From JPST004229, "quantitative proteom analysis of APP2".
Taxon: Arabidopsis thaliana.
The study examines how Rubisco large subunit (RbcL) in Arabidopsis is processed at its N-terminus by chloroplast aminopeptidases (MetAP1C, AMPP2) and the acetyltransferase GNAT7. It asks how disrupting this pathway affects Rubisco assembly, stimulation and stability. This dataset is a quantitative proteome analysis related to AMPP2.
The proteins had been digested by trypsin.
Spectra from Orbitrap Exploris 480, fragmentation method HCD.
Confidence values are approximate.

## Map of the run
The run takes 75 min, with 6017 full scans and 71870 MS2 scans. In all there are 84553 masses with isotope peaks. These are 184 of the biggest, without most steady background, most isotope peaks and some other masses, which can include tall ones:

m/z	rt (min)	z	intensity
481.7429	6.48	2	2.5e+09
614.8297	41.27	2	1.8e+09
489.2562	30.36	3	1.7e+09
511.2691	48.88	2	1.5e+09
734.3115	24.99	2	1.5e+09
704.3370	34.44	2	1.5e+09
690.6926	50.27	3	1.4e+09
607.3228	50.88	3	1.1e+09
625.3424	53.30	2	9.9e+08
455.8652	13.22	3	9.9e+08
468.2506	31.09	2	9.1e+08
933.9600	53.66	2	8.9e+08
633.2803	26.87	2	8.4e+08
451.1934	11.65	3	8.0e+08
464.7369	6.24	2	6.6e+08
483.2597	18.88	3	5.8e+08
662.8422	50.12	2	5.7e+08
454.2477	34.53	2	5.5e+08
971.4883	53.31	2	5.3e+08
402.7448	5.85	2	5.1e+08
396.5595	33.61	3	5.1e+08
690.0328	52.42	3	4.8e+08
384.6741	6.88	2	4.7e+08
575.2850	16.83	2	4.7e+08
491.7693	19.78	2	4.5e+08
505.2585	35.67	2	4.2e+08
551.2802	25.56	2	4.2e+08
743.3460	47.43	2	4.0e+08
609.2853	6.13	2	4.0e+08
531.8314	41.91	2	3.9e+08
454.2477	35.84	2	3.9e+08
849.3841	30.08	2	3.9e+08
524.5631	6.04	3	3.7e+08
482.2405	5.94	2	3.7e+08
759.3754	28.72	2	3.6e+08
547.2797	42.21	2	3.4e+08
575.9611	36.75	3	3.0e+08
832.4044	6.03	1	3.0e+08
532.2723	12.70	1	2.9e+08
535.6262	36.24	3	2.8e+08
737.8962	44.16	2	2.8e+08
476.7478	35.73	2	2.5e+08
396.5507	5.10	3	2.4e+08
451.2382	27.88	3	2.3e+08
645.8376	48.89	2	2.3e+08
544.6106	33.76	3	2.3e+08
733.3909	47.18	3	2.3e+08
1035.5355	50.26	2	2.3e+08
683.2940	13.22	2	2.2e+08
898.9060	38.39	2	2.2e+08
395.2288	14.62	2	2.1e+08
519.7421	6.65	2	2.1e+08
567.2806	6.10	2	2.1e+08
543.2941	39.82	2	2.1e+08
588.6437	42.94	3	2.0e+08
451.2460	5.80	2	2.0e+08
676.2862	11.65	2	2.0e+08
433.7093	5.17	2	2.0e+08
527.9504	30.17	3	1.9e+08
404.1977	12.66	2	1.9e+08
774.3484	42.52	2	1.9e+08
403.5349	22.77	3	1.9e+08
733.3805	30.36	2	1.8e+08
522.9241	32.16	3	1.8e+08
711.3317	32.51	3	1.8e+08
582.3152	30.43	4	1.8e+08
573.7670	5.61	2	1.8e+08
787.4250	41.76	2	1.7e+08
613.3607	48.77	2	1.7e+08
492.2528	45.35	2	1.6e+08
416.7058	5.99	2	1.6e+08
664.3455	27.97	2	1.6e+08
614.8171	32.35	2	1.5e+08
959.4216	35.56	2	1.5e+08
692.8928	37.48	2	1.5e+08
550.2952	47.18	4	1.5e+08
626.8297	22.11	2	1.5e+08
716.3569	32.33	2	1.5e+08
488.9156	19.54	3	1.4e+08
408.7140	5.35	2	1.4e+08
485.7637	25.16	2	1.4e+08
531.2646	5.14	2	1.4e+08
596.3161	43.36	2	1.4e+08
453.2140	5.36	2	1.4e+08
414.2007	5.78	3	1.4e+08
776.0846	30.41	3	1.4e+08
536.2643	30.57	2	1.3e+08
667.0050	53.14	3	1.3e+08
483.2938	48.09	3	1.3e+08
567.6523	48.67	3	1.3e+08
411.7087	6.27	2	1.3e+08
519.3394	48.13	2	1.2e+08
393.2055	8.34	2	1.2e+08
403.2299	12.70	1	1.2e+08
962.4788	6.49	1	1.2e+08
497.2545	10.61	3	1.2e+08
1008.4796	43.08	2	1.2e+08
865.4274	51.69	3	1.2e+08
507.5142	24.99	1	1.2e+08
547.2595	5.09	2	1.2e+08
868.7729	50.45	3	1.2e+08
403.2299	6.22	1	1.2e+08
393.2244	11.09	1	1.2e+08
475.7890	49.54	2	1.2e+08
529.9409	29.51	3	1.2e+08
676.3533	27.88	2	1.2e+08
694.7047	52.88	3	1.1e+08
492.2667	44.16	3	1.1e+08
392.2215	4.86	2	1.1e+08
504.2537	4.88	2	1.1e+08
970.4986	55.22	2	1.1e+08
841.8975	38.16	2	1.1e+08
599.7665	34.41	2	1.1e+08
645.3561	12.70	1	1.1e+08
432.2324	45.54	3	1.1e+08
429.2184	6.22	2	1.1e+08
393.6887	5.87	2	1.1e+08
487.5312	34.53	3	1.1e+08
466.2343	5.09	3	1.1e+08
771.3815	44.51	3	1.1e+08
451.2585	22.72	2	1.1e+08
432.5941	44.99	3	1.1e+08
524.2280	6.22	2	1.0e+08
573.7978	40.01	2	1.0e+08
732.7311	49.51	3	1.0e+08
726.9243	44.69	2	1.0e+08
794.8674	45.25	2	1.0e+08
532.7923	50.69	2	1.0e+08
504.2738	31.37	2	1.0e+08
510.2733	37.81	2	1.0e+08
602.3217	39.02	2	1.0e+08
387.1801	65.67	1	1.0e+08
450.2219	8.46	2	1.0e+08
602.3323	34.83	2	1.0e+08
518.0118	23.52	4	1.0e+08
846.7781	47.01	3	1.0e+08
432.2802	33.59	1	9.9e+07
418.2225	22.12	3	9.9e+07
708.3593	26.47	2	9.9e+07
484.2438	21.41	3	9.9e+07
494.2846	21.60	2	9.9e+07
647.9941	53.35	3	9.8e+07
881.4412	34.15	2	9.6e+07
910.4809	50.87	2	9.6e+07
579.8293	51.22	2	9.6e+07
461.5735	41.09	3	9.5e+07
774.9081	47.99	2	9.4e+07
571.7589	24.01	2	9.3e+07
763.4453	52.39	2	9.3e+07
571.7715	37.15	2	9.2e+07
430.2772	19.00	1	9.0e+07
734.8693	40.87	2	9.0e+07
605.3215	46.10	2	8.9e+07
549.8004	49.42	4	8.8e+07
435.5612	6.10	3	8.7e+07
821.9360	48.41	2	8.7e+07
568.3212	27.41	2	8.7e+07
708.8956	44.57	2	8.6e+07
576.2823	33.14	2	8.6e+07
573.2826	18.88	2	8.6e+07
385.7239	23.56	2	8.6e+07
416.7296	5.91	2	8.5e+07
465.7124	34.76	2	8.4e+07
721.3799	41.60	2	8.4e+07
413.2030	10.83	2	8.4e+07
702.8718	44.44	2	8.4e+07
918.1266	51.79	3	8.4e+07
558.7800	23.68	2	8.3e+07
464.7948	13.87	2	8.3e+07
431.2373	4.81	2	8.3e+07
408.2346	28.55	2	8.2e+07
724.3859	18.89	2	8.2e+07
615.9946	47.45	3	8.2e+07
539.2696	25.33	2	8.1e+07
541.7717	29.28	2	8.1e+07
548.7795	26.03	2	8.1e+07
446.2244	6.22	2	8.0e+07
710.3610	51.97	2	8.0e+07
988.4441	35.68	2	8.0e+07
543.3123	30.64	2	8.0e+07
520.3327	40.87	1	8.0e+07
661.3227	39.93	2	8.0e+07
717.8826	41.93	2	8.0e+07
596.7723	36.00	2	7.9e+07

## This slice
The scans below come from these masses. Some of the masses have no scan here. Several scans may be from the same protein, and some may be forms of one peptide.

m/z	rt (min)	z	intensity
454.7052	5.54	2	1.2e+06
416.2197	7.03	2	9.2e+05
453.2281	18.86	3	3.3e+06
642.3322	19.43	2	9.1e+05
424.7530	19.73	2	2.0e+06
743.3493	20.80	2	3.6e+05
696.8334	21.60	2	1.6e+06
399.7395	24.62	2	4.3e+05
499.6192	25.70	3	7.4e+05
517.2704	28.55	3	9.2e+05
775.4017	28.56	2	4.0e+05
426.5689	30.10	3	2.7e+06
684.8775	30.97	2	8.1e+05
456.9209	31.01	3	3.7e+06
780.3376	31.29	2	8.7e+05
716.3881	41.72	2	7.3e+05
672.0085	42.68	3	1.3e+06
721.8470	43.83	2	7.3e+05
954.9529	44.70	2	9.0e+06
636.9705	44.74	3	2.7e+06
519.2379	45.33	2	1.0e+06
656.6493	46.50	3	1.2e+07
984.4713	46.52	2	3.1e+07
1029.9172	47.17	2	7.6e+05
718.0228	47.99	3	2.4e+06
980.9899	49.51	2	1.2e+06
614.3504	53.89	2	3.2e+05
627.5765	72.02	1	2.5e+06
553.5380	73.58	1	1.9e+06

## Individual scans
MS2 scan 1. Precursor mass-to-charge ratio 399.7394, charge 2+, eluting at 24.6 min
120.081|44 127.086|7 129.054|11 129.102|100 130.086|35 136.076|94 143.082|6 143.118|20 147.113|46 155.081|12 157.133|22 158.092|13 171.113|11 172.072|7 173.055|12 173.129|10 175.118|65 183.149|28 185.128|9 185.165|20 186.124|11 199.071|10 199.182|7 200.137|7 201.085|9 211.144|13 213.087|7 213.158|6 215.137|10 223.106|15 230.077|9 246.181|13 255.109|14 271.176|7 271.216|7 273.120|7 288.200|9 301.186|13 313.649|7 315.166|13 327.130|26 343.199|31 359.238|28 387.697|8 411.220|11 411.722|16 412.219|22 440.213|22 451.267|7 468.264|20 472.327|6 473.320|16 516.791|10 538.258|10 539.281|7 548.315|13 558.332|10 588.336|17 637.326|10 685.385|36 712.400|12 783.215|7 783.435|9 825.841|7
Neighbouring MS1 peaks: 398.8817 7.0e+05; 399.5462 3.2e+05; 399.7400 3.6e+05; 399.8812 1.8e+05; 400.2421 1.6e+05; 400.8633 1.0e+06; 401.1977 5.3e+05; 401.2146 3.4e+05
Proposed peptides:
#1 IPDNIVK [0.70]
#2 something unlisted [0.30]
Protein: DNA repair RAD52-like protein 2, chloroplastic (RAD52-2, Q9FIJ4), if the peptide is right
Fragment annotation: 129.102 y1-H2O; 130.086 y1-NH3; 147.113 y1; 183.149 a2; 211.144 b2; 246.181 y2; 327.130 internal PDN; 343.199 y6++; 412.219 a4; 440.213 b4; 539.281 internal PDNIV; 588.336 y5; 685.385 y6

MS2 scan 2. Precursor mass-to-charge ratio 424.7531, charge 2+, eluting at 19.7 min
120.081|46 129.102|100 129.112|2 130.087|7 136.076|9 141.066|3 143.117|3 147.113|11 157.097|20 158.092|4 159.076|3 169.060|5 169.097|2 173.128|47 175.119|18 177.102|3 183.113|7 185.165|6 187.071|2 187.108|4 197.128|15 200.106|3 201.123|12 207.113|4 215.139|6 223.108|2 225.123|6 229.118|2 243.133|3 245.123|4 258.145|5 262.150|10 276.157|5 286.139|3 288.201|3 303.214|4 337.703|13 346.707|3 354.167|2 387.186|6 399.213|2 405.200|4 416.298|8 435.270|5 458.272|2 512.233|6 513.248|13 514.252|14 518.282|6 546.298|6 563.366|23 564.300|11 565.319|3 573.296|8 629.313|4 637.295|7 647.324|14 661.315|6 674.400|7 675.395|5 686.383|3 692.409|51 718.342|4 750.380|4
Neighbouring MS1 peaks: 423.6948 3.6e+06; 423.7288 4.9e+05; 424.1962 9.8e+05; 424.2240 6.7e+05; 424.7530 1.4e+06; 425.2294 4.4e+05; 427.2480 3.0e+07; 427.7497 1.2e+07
Proposed peptides:
#1 GVEFIRK [0.90]
Protein: Malate dehydrogenase 2, peroxisomal (PMDH2, Q9ZP05)
Fragment annotation: 120.081 F immonium; 129.102 a2; 129.112 R immonium; 130.087 y1-NH3; 147.113 y1; 157.097 b2; 201.123 internal VE-CO; 229.118 internal VE; 258.145 a3; 286.139 b3; 303.214 y2; 337.703 y5-H2O++; 346.707 y5++; 416.298 y3; 563.366 y4; 674.400 y5-H2O; 692.409 y5

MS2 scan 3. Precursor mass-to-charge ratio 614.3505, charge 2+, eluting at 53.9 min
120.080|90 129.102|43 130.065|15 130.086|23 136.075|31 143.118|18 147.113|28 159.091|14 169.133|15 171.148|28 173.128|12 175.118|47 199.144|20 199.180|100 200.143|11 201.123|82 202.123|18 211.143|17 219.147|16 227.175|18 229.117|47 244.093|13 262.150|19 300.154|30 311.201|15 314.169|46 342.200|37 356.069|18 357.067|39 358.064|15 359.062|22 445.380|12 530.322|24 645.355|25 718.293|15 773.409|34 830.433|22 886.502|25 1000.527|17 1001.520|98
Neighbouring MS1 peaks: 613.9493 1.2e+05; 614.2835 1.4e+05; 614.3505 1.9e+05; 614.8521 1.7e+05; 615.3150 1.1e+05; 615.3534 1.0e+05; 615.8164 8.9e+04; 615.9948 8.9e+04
Proposed peptides:
#1 LIDLQDILER [0.99]
Protein: hypothetical protein (AT9943_LOCUS13806, A0A7G2ERY8)
Fragment annotation: 175.118 y1; 199.180 a2; 227.175 b2; 314.169 y5-H2O++; 342.200 b3; 530.322 y4; 645.355 y5; 773.409 y6; 886.502 y7; 1001.520 y8

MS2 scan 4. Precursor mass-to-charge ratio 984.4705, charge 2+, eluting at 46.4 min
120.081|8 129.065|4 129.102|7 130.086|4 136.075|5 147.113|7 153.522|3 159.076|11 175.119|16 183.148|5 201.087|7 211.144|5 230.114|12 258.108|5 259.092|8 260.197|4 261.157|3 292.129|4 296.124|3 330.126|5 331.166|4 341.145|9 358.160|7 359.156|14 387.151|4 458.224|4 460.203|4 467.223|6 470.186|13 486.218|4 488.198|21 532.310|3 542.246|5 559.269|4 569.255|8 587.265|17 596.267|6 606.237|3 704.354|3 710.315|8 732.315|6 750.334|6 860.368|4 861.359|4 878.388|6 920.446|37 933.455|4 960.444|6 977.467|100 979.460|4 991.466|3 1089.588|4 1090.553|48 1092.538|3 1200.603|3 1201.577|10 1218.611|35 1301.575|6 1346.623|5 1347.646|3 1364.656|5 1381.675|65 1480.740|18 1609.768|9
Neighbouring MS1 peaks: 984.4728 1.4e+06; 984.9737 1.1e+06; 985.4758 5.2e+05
Proposed peptides:
#1 TGAEEVYQLGPLNEYER [0.99]
Protein: Malate dehydrogenase 2, peroxisomal (PMDH2, Q9ZP05)
Fragment annotation: 129.065 internal GA; 136.075 Y immonium; 159.076 b2; 175.119 y1; 183.148 internal PL-CO; 201.087 internal AE; 211.144 internal PL; 230.114 b3; 258.108 internal GAE; 259.092 internal EE; 292.129 internal YQ; 341.145 b4-H2O; 358.160 internal EEV; 359.156 b4; 387.151 internal GAEE; 460.203 a5; 467.223 y3; 470.186 b5-H2O; 488.198 b5; 559.269 a6; 569.255 b6-H2O; 587.265 b6; 596.267 y4; 710.315 y5; 732.315 b7-H2O; 750.334 b7; 861.359 b8-NH3; 878.388 b8; 920.446 y7; 960.444 y8-NH3; 977.467 y8; 991.466 b9; 1090.553 y9; 1200.603 y10-H2O; 1201.577 y10-NH3; 1218.611 y10; 1364.656 y11-NH3; 1381.675 y11; 1480.740 y12

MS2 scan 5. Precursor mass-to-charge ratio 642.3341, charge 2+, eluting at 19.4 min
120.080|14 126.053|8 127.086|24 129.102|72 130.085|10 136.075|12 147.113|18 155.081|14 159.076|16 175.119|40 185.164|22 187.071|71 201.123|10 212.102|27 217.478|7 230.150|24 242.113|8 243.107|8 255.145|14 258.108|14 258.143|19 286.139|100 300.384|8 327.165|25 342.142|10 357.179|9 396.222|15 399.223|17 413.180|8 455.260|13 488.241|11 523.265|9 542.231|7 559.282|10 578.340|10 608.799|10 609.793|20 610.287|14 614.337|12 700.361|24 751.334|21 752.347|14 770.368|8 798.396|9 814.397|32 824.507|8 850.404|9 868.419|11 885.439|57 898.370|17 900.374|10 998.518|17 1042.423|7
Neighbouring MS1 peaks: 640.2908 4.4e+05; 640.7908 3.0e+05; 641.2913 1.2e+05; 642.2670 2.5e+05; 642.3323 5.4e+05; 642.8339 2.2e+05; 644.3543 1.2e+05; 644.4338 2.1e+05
Proposed peptides:
#1 GEVIANGSTKPNP [0.99]
Protein: 4-alpha-glucanotransferase DPE2 (DPE2, Q8RXD9)
Fragment annotation: 159.076 a2; 187.071 b2; 212.102 y2-H2O; 243.107 internal ANG; 258.143 a3; 286.139 b3; 327.165 y3; 399.223 b4; 455.260 y4; 700.361 y7; 814.397 y8; 868.419 y9-NH3; 885.439 y9; 998.518 y10

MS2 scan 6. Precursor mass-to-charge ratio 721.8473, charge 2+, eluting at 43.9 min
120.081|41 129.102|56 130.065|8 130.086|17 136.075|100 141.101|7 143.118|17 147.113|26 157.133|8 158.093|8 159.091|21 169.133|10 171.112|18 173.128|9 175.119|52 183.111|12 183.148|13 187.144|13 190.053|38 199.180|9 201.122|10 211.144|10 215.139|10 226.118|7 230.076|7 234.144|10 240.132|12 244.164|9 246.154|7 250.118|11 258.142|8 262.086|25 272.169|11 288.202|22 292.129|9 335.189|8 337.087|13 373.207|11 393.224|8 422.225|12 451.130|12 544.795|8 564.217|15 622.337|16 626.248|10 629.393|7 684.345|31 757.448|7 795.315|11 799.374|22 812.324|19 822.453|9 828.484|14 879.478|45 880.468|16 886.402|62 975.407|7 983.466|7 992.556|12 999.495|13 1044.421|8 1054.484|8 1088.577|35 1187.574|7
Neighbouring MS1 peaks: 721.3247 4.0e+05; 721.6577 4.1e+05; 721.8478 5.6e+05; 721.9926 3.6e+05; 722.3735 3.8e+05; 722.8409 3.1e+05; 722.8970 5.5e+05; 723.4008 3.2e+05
Proposed peptides:
#1 [Acetyl]-M[Oxidation]M[Oxidation]NLGSLSLSTSK [0.99]
Protein: 4-alpha-glucanotransferase DPE2 (DPE2, Q8RXD9)
Fragment annotation: 129.102 y1-H2O; 130.086 y1-NH3; 147.113 y1; 190.053 b1; 234.144 y2; 240.132 internal LGS-H2O; 258.142 internal LGS; 335.189 y3; 337.087 b2; 422.225 y4; 451.130 b3; 544.795 y11-H2O++; 564.217 b4; 622.337 y6; 822.453 y8; 879.478 y9; 992.556 y10; 1088.577 y11-H2O

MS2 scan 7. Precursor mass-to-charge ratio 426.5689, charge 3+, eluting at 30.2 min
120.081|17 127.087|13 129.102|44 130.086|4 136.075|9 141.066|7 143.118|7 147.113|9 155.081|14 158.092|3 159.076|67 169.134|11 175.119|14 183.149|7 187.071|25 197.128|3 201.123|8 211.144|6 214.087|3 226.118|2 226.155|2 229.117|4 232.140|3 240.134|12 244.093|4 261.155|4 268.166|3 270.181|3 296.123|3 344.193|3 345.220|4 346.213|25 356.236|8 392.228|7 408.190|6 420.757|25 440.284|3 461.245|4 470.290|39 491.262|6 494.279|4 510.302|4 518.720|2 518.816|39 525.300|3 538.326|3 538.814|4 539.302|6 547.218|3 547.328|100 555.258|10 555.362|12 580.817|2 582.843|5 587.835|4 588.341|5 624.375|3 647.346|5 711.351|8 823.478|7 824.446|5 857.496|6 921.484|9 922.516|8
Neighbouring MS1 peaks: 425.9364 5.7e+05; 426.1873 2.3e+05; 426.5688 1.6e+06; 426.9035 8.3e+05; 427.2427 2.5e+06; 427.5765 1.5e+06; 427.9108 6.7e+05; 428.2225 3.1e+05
Proposed peptides:
#1 VEKPLGVFM[Oxidation]NK [0.90]
Protein: 4-alpha-glucanotransferase DPE2 (DPE2, Q8RXD9)
Fragment annotation: 120.081 F immonium; 129.102 y1-H2O; 130.086 y1-NH3; 147.113 y1; 201.123 a2; 229.117 b2; 261.155 y2; 344.193 y3-CH4SO; 408.190 y3; 461.245 y8++; 491.262 y4-CH4SO; 555.258 y4; 624.375 b6; 647.346 y6-CH4SO; 711.351 y6; 921.484 y8

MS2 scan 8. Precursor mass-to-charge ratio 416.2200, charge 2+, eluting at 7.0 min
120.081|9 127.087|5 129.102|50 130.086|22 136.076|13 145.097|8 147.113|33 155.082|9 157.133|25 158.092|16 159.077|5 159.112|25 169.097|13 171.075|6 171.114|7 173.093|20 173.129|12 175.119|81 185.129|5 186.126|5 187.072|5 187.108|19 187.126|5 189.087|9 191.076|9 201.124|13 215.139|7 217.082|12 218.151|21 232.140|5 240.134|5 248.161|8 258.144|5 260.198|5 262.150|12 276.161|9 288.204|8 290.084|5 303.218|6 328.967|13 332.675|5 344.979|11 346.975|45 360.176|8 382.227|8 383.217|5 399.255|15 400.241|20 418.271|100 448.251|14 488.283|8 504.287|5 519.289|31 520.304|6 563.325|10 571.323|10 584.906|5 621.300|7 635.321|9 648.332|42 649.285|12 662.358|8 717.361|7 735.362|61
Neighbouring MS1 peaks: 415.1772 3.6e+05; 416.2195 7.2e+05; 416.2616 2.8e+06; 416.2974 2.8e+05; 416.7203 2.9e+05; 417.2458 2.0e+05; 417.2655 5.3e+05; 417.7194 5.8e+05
Proposed peptides: unassigned

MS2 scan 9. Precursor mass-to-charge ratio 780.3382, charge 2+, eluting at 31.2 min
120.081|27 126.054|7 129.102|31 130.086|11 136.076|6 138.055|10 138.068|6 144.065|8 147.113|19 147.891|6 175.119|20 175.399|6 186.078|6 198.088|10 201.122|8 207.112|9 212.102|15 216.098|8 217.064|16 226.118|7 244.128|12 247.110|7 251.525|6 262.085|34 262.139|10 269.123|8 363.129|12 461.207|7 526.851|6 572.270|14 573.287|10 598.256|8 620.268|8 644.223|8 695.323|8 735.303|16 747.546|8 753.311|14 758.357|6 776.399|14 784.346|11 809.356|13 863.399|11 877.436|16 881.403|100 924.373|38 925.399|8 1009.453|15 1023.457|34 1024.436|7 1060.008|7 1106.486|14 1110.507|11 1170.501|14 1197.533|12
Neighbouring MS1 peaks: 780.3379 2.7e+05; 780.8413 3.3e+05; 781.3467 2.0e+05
Proposed peptides:
#1 M[Oxidation]NTSTGAPPDYFDK [0.99]
Protein: 4-alpha-glucanotransferase DPE2 (DPE2, Q8RXD9)
Fragment annotation: 120.081 F immonium; 129.102 y1-H2O; 130.086 y1-NH3; 136.076 Y immonium; 147.113 y1; 198.088 b2-CH4SO; 226.118 internal GAP; 244.128 y2-H2O; 262.085 b2; 262.139 y2; 363.129 b3; 572.270 y4; 620.268 internal PPDYF; 784.346 y6; 863.399 y7-H2O; 881.403 y7; 1009.453 y9; 1110.507 y10; 1197.533 y11

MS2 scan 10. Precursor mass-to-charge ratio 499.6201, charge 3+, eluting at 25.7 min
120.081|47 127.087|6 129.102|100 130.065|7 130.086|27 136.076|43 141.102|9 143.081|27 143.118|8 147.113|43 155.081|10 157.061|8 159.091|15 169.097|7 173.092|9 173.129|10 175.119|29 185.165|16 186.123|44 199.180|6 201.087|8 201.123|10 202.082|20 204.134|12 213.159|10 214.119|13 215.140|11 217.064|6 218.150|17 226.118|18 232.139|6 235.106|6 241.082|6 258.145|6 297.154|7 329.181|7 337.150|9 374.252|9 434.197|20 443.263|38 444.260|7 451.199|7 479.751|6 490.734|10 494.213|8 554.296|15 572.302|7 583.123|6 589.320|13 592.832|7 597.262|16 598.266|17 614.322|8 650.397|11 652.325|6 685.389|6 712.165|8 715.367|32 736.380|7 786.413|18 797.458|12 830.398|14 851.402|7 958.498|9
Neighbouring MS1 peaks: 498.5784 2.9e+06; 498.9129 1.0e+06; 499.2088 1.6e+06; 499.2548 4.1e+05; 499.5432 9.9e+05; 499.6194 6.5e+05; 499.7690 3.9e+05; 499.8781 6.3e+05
Proposed peptides:
#1 NVVLIKDPEDARK [0.98]
Protein: 4-alpha-glucanotransferase DPE2 (DPE2, Q8RXD9)
Fragment annotation: 129.102 y1-H2O; 130.086 y1-NH3; 147.113 y1; 186.123 a2; 214.119 b2; 374.252 y3; 479.751 y8++; 589.320 b11-NH3++; 592.832 y10++; 715.367 y6; 830.398 y7; 958.498 y8

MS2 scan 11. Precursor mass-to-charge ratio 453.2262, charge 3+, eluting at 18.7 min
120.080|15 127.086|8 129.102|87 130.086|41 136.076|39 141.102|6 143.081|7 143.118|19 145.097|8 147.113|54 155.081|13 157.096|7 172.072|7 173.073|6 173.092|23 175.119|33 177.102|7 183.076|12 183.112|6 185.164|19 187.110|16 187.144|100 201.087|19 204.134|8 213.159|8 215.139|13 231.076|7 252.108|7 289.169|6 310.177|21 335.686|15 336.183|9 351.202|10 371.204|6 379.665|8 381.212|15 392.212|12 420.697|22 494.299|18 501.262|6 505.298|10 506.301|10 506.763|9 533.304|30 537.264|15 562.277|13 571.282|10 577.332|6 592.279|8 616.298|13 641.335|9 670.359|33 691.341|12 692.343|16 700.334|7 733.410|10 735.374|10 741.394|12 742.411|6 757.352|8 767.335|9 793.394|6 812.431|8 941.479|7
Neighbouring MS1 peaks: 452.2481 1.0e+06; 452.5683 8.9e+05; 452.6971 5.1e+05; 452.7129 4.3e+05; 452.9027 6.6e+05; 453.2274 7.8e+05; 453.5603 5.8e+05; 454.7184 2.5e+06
Proposed peptides:
#1 KTAAEDTM[Oxidation]LAYK [0.50]
#2 KTAAEDTM[Oxidation]IAYK [0.50]
Protein: 14-3-3-like protein G-BOX factor 14 lambda (GRF6, P48349) (or a close relative)
Fragment annotation (top candidate): 129.102 y1-H2O; 130.086 y1-NH3; 136.076 Y immonium; 147.113 y1; 310.177 y2; 381.212 y3; 420.697 y7-NH3++; 494.299 y4; 501.262 b5; 577.332 y5-CH4SO; 616.298 b6; 641.335 y5

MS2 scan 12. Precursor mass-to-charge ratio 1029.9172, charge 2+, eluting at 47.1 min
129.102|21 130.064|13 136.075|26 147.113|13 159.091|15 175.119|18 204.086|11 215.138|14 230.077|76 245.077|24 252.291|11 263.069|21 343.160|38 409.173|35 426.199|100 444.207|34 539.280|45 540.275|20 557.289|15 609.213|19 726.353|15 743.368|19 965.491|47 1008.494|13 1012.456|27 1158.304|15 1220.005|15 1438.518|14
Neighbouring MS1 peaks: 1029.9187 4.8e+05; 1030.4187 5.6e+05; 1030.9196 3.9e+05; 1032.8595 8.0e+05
Proposed peptides:
#1 DNLTLWTSDM[Oxidation]QEQM[Oxidation]DEA [0.90]
Protein: 14-3-3-like protein G-BOX factor 14 lambda (GRF6, P48349) (or a close relative)
Fragment annotation: 159.091 W immonium; 215.138 internal LT; 230.077 b2; 245.077 internal DE; 263.069 internal DM[Oxidation]; 343.160 b3; 426.199 b4-H2O; 444.207 b4; 539.280 b5-H2O; 557.289 b5; 609.213 y5; 743.368 b6

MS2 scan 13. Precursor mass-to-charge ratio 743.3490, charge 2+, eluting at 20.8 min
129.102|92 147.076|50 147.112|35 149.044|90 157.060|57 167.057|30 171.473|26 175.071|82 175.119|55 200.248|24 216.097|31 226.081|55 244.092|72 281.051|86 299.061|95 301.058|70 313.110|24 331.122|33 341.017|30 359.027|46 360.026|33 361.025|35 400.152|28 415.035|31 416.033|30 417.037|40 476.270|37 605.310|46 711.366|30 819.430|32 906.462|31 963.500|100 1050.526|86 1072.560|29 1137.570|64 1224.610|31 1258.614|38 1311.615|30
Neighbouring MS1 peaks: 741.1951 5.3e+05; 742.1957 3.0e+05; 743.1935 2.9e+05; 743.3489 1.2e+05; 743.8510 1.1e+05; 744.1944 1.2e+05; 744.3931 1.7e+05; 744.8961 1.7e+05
Proposed peptides:
#1 SSSSSSGSTLEETVK [0.99]
Protein: Monothiol glutaredoxin-S12, chloroplastic (GRXS12, Q8LBS4)
Fragment annotation: 129.102 y1-H2O; 147.076 a2; 147.112 y1; 157.060 b2-H2O; 175.071 b2; 244.092 b3-H2O; 331.122 b4-H2O; 476.270 y4; 605.310 y5; 819.430 y7; 906.462 y8; 963.500 y9; 1050.526 y10; 1137.570 y11; 1224.610 y12; 1311.615 y13

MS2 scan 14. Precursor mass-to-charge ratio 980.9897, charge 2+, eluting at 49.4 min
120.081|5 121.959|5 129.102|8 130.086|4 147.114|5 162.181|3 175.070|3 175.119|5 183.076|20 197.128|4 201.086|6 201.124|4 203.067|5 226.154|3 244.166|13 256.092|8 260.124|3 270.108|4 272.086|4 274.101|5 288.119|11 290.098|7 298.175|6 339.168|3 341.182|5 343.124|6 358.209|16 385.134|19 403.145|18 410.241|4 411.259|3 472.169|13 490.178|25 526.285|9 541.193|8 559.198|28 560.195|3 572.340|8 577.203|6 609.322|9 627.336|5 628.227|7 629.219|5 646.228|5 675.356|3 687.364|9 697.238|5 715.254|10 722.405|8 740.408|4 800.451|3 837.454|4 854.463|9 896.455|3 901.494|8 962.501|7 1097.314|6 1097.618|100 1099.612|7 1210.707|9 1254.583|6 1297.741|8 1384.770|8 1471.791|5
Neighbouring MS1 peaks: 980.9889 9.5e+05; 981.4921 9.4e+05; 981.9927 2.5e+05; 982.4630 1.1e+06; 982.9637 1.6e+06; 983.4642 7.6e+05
Proposed peptides:
#1 [Acetyl]-SASDSTSSLPVTLDSINPK [0.80]
#2 [Acetyl]-SASDSSTSLPVTLDSINPK [0.05]
Protein: Alanine aminotransferase 2, mitochondrial (ALAAT2, Q9LDV4), if the peptide is right
Fragment annotation (top candidate): 129.102 y1-H2O; 130.086 y1-NH3; 147.114 y1; 183.076 b2-H2O; 201.086 b2; 226.154 y2-H2O; 244.166 y2; 256.092 internal ASD-H2O; 260.124 a3; 270.108 b3-H2O; 272.086 internal SDS-H2O; 274.101 internal ASD; 288.119 b3; 290.098 internal SDS; 298.175 internal SLP; 341.182 y3-NH3; 358.209 y3; 385.134 b4-H2O; 403.145 b4; 411.259 internal LPVT; 472.169 b5-H2O; 490.178 b5; 526.285 internal PVTLD; 1471.791 y14

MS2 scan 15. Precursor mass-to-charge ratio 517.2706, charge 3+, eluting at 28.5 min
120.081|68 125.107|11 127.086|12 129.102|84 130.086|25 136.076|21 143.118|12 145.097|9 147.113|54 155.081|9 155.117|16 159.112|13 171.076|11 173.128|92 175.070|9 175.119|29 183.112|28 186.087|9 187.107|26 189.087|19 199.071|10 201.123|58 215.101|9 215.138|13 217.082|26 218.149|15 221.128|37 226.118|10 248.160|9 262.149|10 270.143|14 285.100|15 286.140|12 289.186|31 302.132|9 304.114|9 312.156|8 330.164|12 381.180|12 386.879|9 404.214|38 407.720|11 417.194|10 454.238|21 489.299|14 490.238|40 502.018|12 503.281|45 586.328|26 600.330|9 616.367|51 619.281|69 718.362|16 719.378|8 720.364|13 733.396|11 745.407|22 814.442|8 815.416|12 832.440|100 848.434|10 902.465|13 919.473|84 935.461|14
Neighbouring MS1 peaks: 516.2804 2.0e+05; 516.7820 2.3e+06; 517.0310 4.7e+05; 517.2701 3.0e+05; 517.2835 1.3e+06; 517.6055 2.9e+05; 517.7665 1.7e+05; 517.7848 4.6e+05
Proposed peptides:
#1 RAFDEVNTQLQTK [0.99]
Protein: ATP synthase subunit d, mitochondrial (At3g52300, Q9FT52)
Fragment annotation: 120.081 F immonium; 129.102 y1-H2O; 130.086 y1-NH3; 147.113 y1; 248.160 y2; 407.720 y7-H2O++; 489.299 y4; 490.238 b4; 600.330 y5-NH3; 619.281 b5; 718.362 b6; 814.442 y7-H2O; 815.416 y7-NH3; 832.440 y7

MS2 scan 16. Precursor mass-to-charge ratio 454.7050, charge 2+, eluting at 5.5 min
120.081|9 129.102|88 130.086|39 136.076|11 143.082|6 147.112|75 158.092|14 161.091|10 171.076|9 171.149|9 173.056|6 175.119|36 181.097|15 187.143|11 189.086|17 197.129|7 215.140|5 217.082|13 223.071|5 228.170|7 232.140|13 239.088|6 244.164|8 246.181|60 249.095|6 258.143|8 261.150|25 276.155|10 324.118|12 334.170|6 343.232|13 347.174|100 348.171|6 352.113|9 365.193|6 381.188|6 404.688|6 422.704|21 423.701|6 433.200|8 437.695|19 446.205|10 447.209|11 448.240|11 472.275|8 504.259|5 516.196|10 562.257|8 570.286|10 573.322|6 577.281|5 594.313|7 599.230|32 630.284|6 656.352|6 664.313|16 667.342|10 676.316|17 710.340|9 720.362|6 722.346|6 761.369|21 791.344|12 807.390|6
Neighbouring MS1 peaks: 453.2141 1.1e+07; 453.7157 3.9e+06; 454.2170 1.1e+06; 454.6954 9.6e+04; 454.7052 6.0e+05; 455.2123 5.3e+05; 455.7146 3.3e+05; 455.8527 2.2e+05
Proposed peptides:
#1 M[Oxidation]PSESDVK [0.99]
Protein: 4-alpha-glucanotransferase DPE2 (DPE2, Q8RXD9)
Fragment annotation: 129.102 y1-H2O; 130.086 y1-NH3; 147.112 y1; 181.097 b2-CH4SO; 228.170 y2-H2O; 246.181 y2; 381.188 y7++; 422.704 parent-CH4SO++; 448.240 y4; 516.196 internal PSESD; 577.281 y5; 599.230 b6-CH4SO; 664.313 y6; 761.369 y7

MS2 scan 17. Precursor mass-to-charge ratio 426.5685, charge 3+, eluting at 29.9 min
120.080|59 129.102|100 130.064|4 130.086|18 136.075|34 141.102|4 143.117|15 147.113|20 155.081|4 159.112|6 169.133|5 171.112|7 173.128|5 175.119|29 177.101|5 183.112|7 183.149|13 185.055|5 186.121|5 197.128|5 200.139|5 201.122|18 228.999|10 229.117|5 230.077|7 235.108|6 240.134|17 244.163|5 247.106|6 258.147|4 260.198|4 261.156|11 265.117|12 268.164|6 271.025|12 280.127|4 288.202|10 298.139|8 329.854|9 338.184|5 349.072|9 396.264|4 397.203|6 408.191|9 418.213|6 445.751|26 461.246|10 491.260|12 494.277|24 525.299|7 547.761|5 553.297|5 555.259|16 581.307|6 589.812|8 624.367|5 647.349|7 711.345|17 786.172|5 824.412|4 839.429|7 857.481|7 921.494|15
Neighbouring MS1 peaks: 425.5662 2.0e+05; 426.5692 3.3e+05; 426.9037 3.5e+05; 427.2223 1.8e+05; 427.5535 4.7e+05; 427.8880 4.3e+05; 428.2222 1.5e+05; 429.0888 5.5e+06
Same precursor as scan 7 and at about the same time. Shared peaks include that scan's b6, y1, y2, y3, y4, y6, y8 and y8++.
Proposed peptides:
#1 VEKPLGVFM[Oxidation]NK [0.99]
Protein: 4-alpha-glucanotransferase DPE2 (DPE2, Q8RXD9)
Fragment annotation: 120.080 F immonium; 129.102 y1-H2O; 130.086 y1-NH3; 147.113 y1; 201.122 a2; 229.117 b2; 261.156 y2; 268.164 internal PLG; 408.191 y3; 461.246 y8++; 491.260 y4-CH4SO; 525.299 y9++; 555.259 y4; 581.307 y10-NH3++; 589.812 y10++; 624.367 b6; 647.349 y6-CH4SO; 711.345 y6; 921.494 y8

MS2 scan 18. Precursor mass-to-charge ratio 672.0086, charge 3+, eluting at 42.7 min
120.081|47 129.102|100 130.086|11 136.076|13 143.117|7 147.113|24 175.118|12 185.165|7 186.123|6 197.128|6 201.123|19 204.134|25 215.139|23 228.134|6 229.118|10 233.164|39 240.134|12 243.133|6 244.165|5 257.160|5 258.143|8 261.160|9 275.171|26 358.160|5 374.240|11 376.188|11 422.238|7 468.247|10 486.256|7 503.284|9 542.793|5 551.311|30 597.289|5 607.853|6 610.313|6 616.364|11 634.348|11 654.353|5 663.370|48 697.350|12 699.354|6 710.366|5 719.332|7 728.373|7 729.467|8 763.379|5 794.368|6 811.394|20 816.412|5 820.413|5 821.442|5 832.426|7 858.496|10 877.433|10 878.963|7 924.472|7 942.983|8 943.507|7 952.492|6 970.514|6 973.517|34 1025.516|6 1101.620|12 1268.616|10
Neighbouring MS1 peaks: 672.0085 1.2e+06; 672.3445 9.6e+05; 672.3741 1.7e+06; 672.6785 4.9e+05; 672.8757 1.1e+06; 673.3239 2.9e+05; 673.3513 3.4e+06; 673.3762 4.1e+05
Proposed peptides:
#1 IFDIEKDQTLNSSTFQK [0.99]
Protein: 4-alpha-glucanotransferase DPE2 (DPE2, Q8RXD9)
Fragment annotation: 120.081 F immonium; 129.102 y1-H2O; 130.086 y1-NH3; 147.113 y1; 233.164 a2; 257.160 y2-H2O; 258.143 y2-NH3; 261.160 b2; 275.171 y2; 358.160 internal DIE; 376.188 b3; 422.238 y3; 610.313 y5; 697.350 y6; 763.379 y13++; 794.368 y7-NH3; 811.394 y7; 877.433 y15++; 924.472 y8; 1025.516 y9; 1268.616 y11
Another precursor seems to contribute: ELKDEILEVAGK, 2+, precursor 672.38. Ions: 204.134 y2; 243.133 b2; 374.240 y4; 486.256 b4; 503.284 y5; 616.364 y6; 858.496 y8; 970.514 b8; 973.517 y9; 1101.620 y10

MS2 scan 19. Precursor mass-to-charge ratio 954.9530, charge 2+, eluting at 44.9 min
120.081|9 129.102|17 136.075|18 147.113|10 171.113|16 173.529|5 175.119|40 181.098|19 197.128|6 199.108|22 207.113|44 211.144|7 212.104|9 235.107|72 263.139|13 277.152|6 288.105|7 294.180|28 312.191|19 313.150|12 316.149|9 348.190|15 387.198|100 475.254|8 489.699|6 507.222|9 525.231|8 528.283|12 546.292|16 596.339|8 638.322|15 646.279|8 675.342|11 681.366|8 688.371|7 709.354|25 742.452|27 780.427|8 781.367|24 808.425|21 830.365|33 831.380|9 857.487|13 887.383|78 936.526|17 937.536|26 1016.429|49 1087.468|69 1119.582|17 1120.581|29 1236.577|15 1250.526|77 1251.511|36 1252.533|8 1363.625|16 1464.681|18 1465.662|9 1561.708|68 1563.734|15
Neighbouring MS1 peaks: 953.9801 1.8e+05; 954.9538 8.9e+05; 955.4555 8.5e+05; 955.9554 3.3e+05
Proposed peptides:
#1 AYLPTLYAEGPSGSDPDR [0.99]
Protein: D-glycerate 3-kinase, chloroplastic (GLYK, Q944I4)
Fragment annotation: 136.075 Y immonium; 171.113 internal PT-CO; 175.119 y1; 181.098 internal PT-H2O; 199.108 internal PT; 207.113 a2; 211.144 internal LP; 235.107 b2; 294.180 internal LPT-H2O; 312.191 internal LPT; 348.190 b3; 387.198 y3; 475.254 internal YLPT; 528.283 b5-H2O; 546.292 b5; 646.279 y6; 781.367 y15++; 830.365 y8; 887.383 y9; 1016.429 y10; 1087.468 y11; 1250.526 y12; 1363.625 y13; 1561.708 y15

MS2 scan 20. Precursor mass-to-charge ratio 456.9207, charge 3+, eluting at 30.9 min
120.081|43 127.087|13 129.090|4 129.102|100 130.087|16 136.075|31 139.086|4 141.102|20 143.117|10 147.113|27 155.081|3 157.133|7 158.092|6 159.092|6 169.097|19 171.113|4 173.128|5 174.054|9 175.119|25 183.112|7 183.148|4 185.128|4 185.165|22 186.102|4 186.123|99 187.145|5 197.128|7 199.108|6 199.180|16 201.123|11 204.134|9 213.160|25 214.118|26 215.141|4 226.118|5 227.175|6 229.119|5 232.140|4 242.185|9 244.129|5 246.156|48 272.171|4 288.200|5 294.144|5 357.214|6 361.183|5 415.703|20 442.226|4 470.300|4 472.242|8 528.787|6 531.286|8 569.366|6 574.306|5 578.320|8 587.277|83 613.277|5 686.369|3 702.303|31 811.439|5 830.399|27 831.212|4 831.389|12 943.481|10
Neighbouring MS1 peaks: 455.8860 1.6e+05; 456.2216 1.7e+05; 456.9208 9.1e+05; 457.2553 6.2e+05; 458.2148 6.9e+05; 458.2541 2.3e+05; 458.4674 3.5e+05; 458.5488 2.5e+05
Compared with scan 10, the neutral mass is about 128.10 Da lighter. Recurring here: scan 10's b2. Moved by the same mass, divided by the ion's charge: that scan's y3 to 246.156 (y2 here), y6 to 587.277 (y5 here), y7 to 702.303 (y6 here), y8 to 830.399 (y7 here), y8++ to 415.703 (y7++ here).
Proposed peptides:
#1 NVVLIKDPEDAR [0.99]
Protein: 4-alpha-glucanotransferase DPE2 (DPE2, Q8RXD9)
Fragment annotation: 158.092 y1-NH3; 175.119 y1; 185.165 internal VL-CO; 186.123 a2; 199.180 internal LI-CO; 213.160 internal VL; 214.118 b2; 227.175 internal LI; 242.185 internal IK; 244.129 internal KD; 246.156 y2; 294.144 y5++; 357.214 internal IKD; 361.183 y3; 415.703 y7++; 472.242 y8++; 528.787 y9++; 578.320 y10++; 587.277 y5; 702.303 y6; 830.399 y7; 943.481 y8

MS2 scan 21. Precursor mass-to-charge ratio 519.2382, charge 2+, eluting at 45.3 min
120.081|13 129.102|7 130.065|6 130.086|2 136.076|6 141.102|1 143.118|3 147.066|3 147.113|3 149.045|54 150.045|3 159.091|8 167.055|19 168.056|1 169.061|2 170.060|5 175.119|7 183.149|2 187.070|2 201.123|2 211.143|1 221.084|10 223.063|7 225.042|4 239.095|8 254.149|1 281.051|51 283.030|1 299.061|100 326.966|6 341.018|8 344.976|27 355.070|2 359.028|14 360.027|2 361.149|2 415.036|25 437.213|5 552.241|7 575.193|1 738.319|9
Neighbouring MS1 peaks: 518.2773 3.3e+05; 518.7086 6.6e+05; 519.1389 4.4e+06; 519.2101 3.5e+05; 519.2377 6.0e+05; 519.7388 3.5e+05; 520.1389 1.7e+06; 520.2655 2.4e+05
Proposed peptides:
#1 EGIWDFDR [0.90]
Protein: 4-alpha-glucanotransferase DPE2 (DPE2, Q8RXD9)
Fragment annotation: 120.081 F immonium; 159.091 W immonium; 169.061 b2-H2O; 175.119 y1; 187.070 b2; 361.149 y5-NH3++; 437.213 y3; 552.241 y4; 738.319 y5

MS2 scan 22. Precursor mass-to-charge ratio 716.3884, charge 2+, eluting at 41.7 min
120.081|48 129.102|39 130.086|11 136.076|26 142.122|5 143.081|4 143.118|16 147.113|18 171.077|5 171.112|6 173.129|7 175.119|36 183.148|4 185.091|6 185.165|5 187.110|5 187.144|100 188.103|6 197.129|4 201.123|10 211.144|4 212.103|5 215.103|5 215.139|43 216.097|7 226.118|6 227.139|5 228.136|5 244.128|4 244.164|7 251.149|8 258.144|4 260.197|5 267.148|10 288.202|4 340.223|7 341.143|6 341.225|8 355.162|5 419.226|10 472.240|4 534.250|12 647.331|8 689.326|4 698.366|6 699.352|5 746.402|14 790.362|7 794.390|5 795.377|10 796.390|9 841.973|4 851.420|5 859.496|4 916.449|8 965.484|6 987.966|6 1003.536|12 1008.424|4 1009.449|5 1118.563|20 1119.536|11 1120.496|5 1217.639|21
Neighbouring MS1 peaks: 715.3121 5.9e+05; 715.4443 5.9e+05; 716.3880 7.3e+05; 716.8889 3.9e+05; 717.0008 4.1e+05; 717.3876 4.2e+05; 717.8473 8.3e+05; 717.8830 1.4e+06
Proposed peptides:
#1 TIVDGSLVIDSANK [0.99]
Protein: Outer envelope pore protein 24B, chloroplastic (OEP24B, Q8H0Y1)
Fragment annotation: 129.102 y1-H2O; 130.086 y1-NH3; 147.113 y1; 187.144 a2; 197.129 b2-H2O; 215.139 b2; 244.128 y2-NH3; 258.144 internal GSL; 419.226 y4; 534.250 y5; 647.331 y6; 746.402 y7; 859.496 y8; 1003.536 y10; 1118.563 y11; 1217.639 y12

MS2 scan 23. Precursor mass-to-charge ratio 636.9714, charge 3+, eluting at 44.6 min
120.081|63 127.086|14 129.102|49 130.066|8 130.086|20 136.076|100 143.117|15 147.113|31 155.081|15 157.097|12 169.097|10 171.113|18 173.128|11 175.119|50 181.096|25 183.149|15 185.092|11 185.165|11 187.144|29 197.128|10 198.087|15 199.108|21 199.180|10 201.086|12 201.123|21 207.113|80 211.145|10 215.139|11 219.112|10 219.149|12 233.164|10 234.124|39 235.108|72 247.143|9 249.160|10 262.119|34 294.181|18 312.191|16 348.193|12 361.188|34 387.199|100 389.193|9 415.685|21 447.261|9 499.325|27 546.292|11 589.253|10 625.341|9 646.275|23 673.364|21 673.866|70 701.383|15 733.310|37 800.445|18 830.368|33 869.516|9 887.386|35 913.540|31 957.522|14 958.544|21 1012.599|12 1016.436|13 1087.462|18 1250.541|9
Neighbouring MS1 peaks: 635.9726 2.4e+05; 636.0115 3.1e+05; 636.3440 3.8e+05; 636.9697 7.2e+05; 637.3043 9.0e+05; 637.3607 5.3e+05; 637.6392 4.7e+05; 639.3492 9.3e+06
Same neutral mass as scan 19, in a different charge state and at about the same time. The peaks in common include scan 19's y1, y3, y6, y8, y9, y10, y11 and y12.
Proposed peptides:
#1 AYLPTLYAEGPSGSDPDR [0.99]
Protein: D-glycerate 3-kinase, chloroplastic (GLYK, Q944I4)
Fragment annotation: 127.086 internal GP-CO; 136.076 Y immonium; 155.081 internal GP; 157.097 internal PS-CO; 171.113 internal PT-CO; 175.119 y1; 181.096 internal PT-H2O; 183.149 internal LP-CO; 185.092 internal PS; 187.144 internal TL-CO; 197.128 internal TL-H2O; 199.108 internal PT; 201.086 internal AE; 207.113 a2; 211.145 internal LP; 215.139 internal TL; 235.108 b2; 294.181 internal LPT-H2O; 312.191 internal LPT; 348.193 b3; 387.199 y3; 415.685 y8++; 546.292 b5; 589.253 y5; 646.275 y6; 733.310 y7; 830.368 y8; 887.386 y9; 1016.436 y10; 1087.462 y11; 1250.541 y12

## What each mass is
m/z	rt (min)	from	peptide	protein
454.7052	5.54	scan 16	M[Oxidation]PSESDVK	DPE2
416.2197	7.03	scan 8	unknown	-
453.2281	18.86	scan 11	KTAAEDTM[Oxidation]LAYK (I or L uncertain)	GRF6 (or a close relative)
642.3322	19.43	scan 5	GEVIANGSTKPNP	DPE2
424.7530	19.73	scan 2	GVEFIRK	PMDH2
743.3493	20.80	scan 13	SSSSSSGSTLEETVK	GRXS12
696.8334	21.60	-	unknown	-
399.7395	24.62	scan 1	IPDNIVK (uncertain)	RAD52-2, if the peptide is right
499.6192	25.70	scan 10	NVVLIKDPEDARK	DPE2
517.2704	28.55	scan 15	RAFDEVNTQLQTK	At3g52300
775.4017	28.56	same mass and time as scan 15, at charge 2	RAFDEVNTQLQTK	At3g52300
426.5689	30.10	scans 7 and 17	VEKPLGVFM[Oxidation]NK	DPE2
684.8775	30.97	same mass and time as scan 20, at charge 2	NVVLIKDPEDAR	DPE2
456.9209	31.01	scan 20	NVVLIKDPEDAR	DPE2
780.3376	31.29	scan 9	M[Oxidation]NTSTGAPPDYFDK	DPE2
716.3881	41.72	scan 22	TIVDGSLVIDSANK	OEP24B
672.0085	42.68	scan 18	IFDIEKDQTLNSSTFQK	DPE2
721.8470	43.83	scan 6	[Acetyl]-M[Oxidation]M[Oxidation]NLGSLSLSTSK	DPE2
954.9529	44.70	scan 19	AYLPTLYAEGPSGSDPDR	GLYK
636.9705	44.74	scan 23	AYLPTLYAEGPSGSDPDR	GLYK
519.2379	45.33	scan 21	EGIWDFDR	DPE2
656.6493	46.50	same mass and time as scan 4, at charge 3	TGAEEVYQLGPLNEYER	PMDH2
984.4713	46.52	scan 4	TGAEEVYQLGPLNEYER	PMDH2
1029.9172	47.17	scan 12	DNLTLWTSDM[Oxidation]QEQM[Oxidation]DEA	GRF6 (or a close relative)
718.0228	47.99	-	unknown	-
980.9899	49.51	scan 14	[Acetyl]-SASDSTSSLPVTLDSINPK (uncertain)	ALAAT2, if the peptide is right
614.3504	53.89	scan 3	LIDLQDILER	hypothetical protein (A0A7G2ERY8)
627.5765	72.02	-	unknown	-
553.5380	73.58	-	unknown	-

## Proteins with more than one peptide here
- Scans 2 and 4: 2 peptides of Malate dehydrogenase 2, peroxisomal (PMDH2, Q9ZP05). These scans cover residues 315-331 and 348-354 of its 354 residues.
- Scans 5, 6, 7, 9, 10, 16, 17, 18, 20 and 21: 9 peptides of 4-alpha-glucanotransferase DPE2 (DPE2, Q8RXD9). These scans cover residues 1-13, 146-156, 387-403, 510-523, 600-607, 684-696, 784-791 and 943-955 of its 955 residues.
- Scans 11 and 12: 2 peptides of 14-3-3-like protein G-BOX factor 14 lambda (GRF6, P48349). These scans cover residues 148-159 and 232-248 of its 248 residues. Each could also come from a close relative.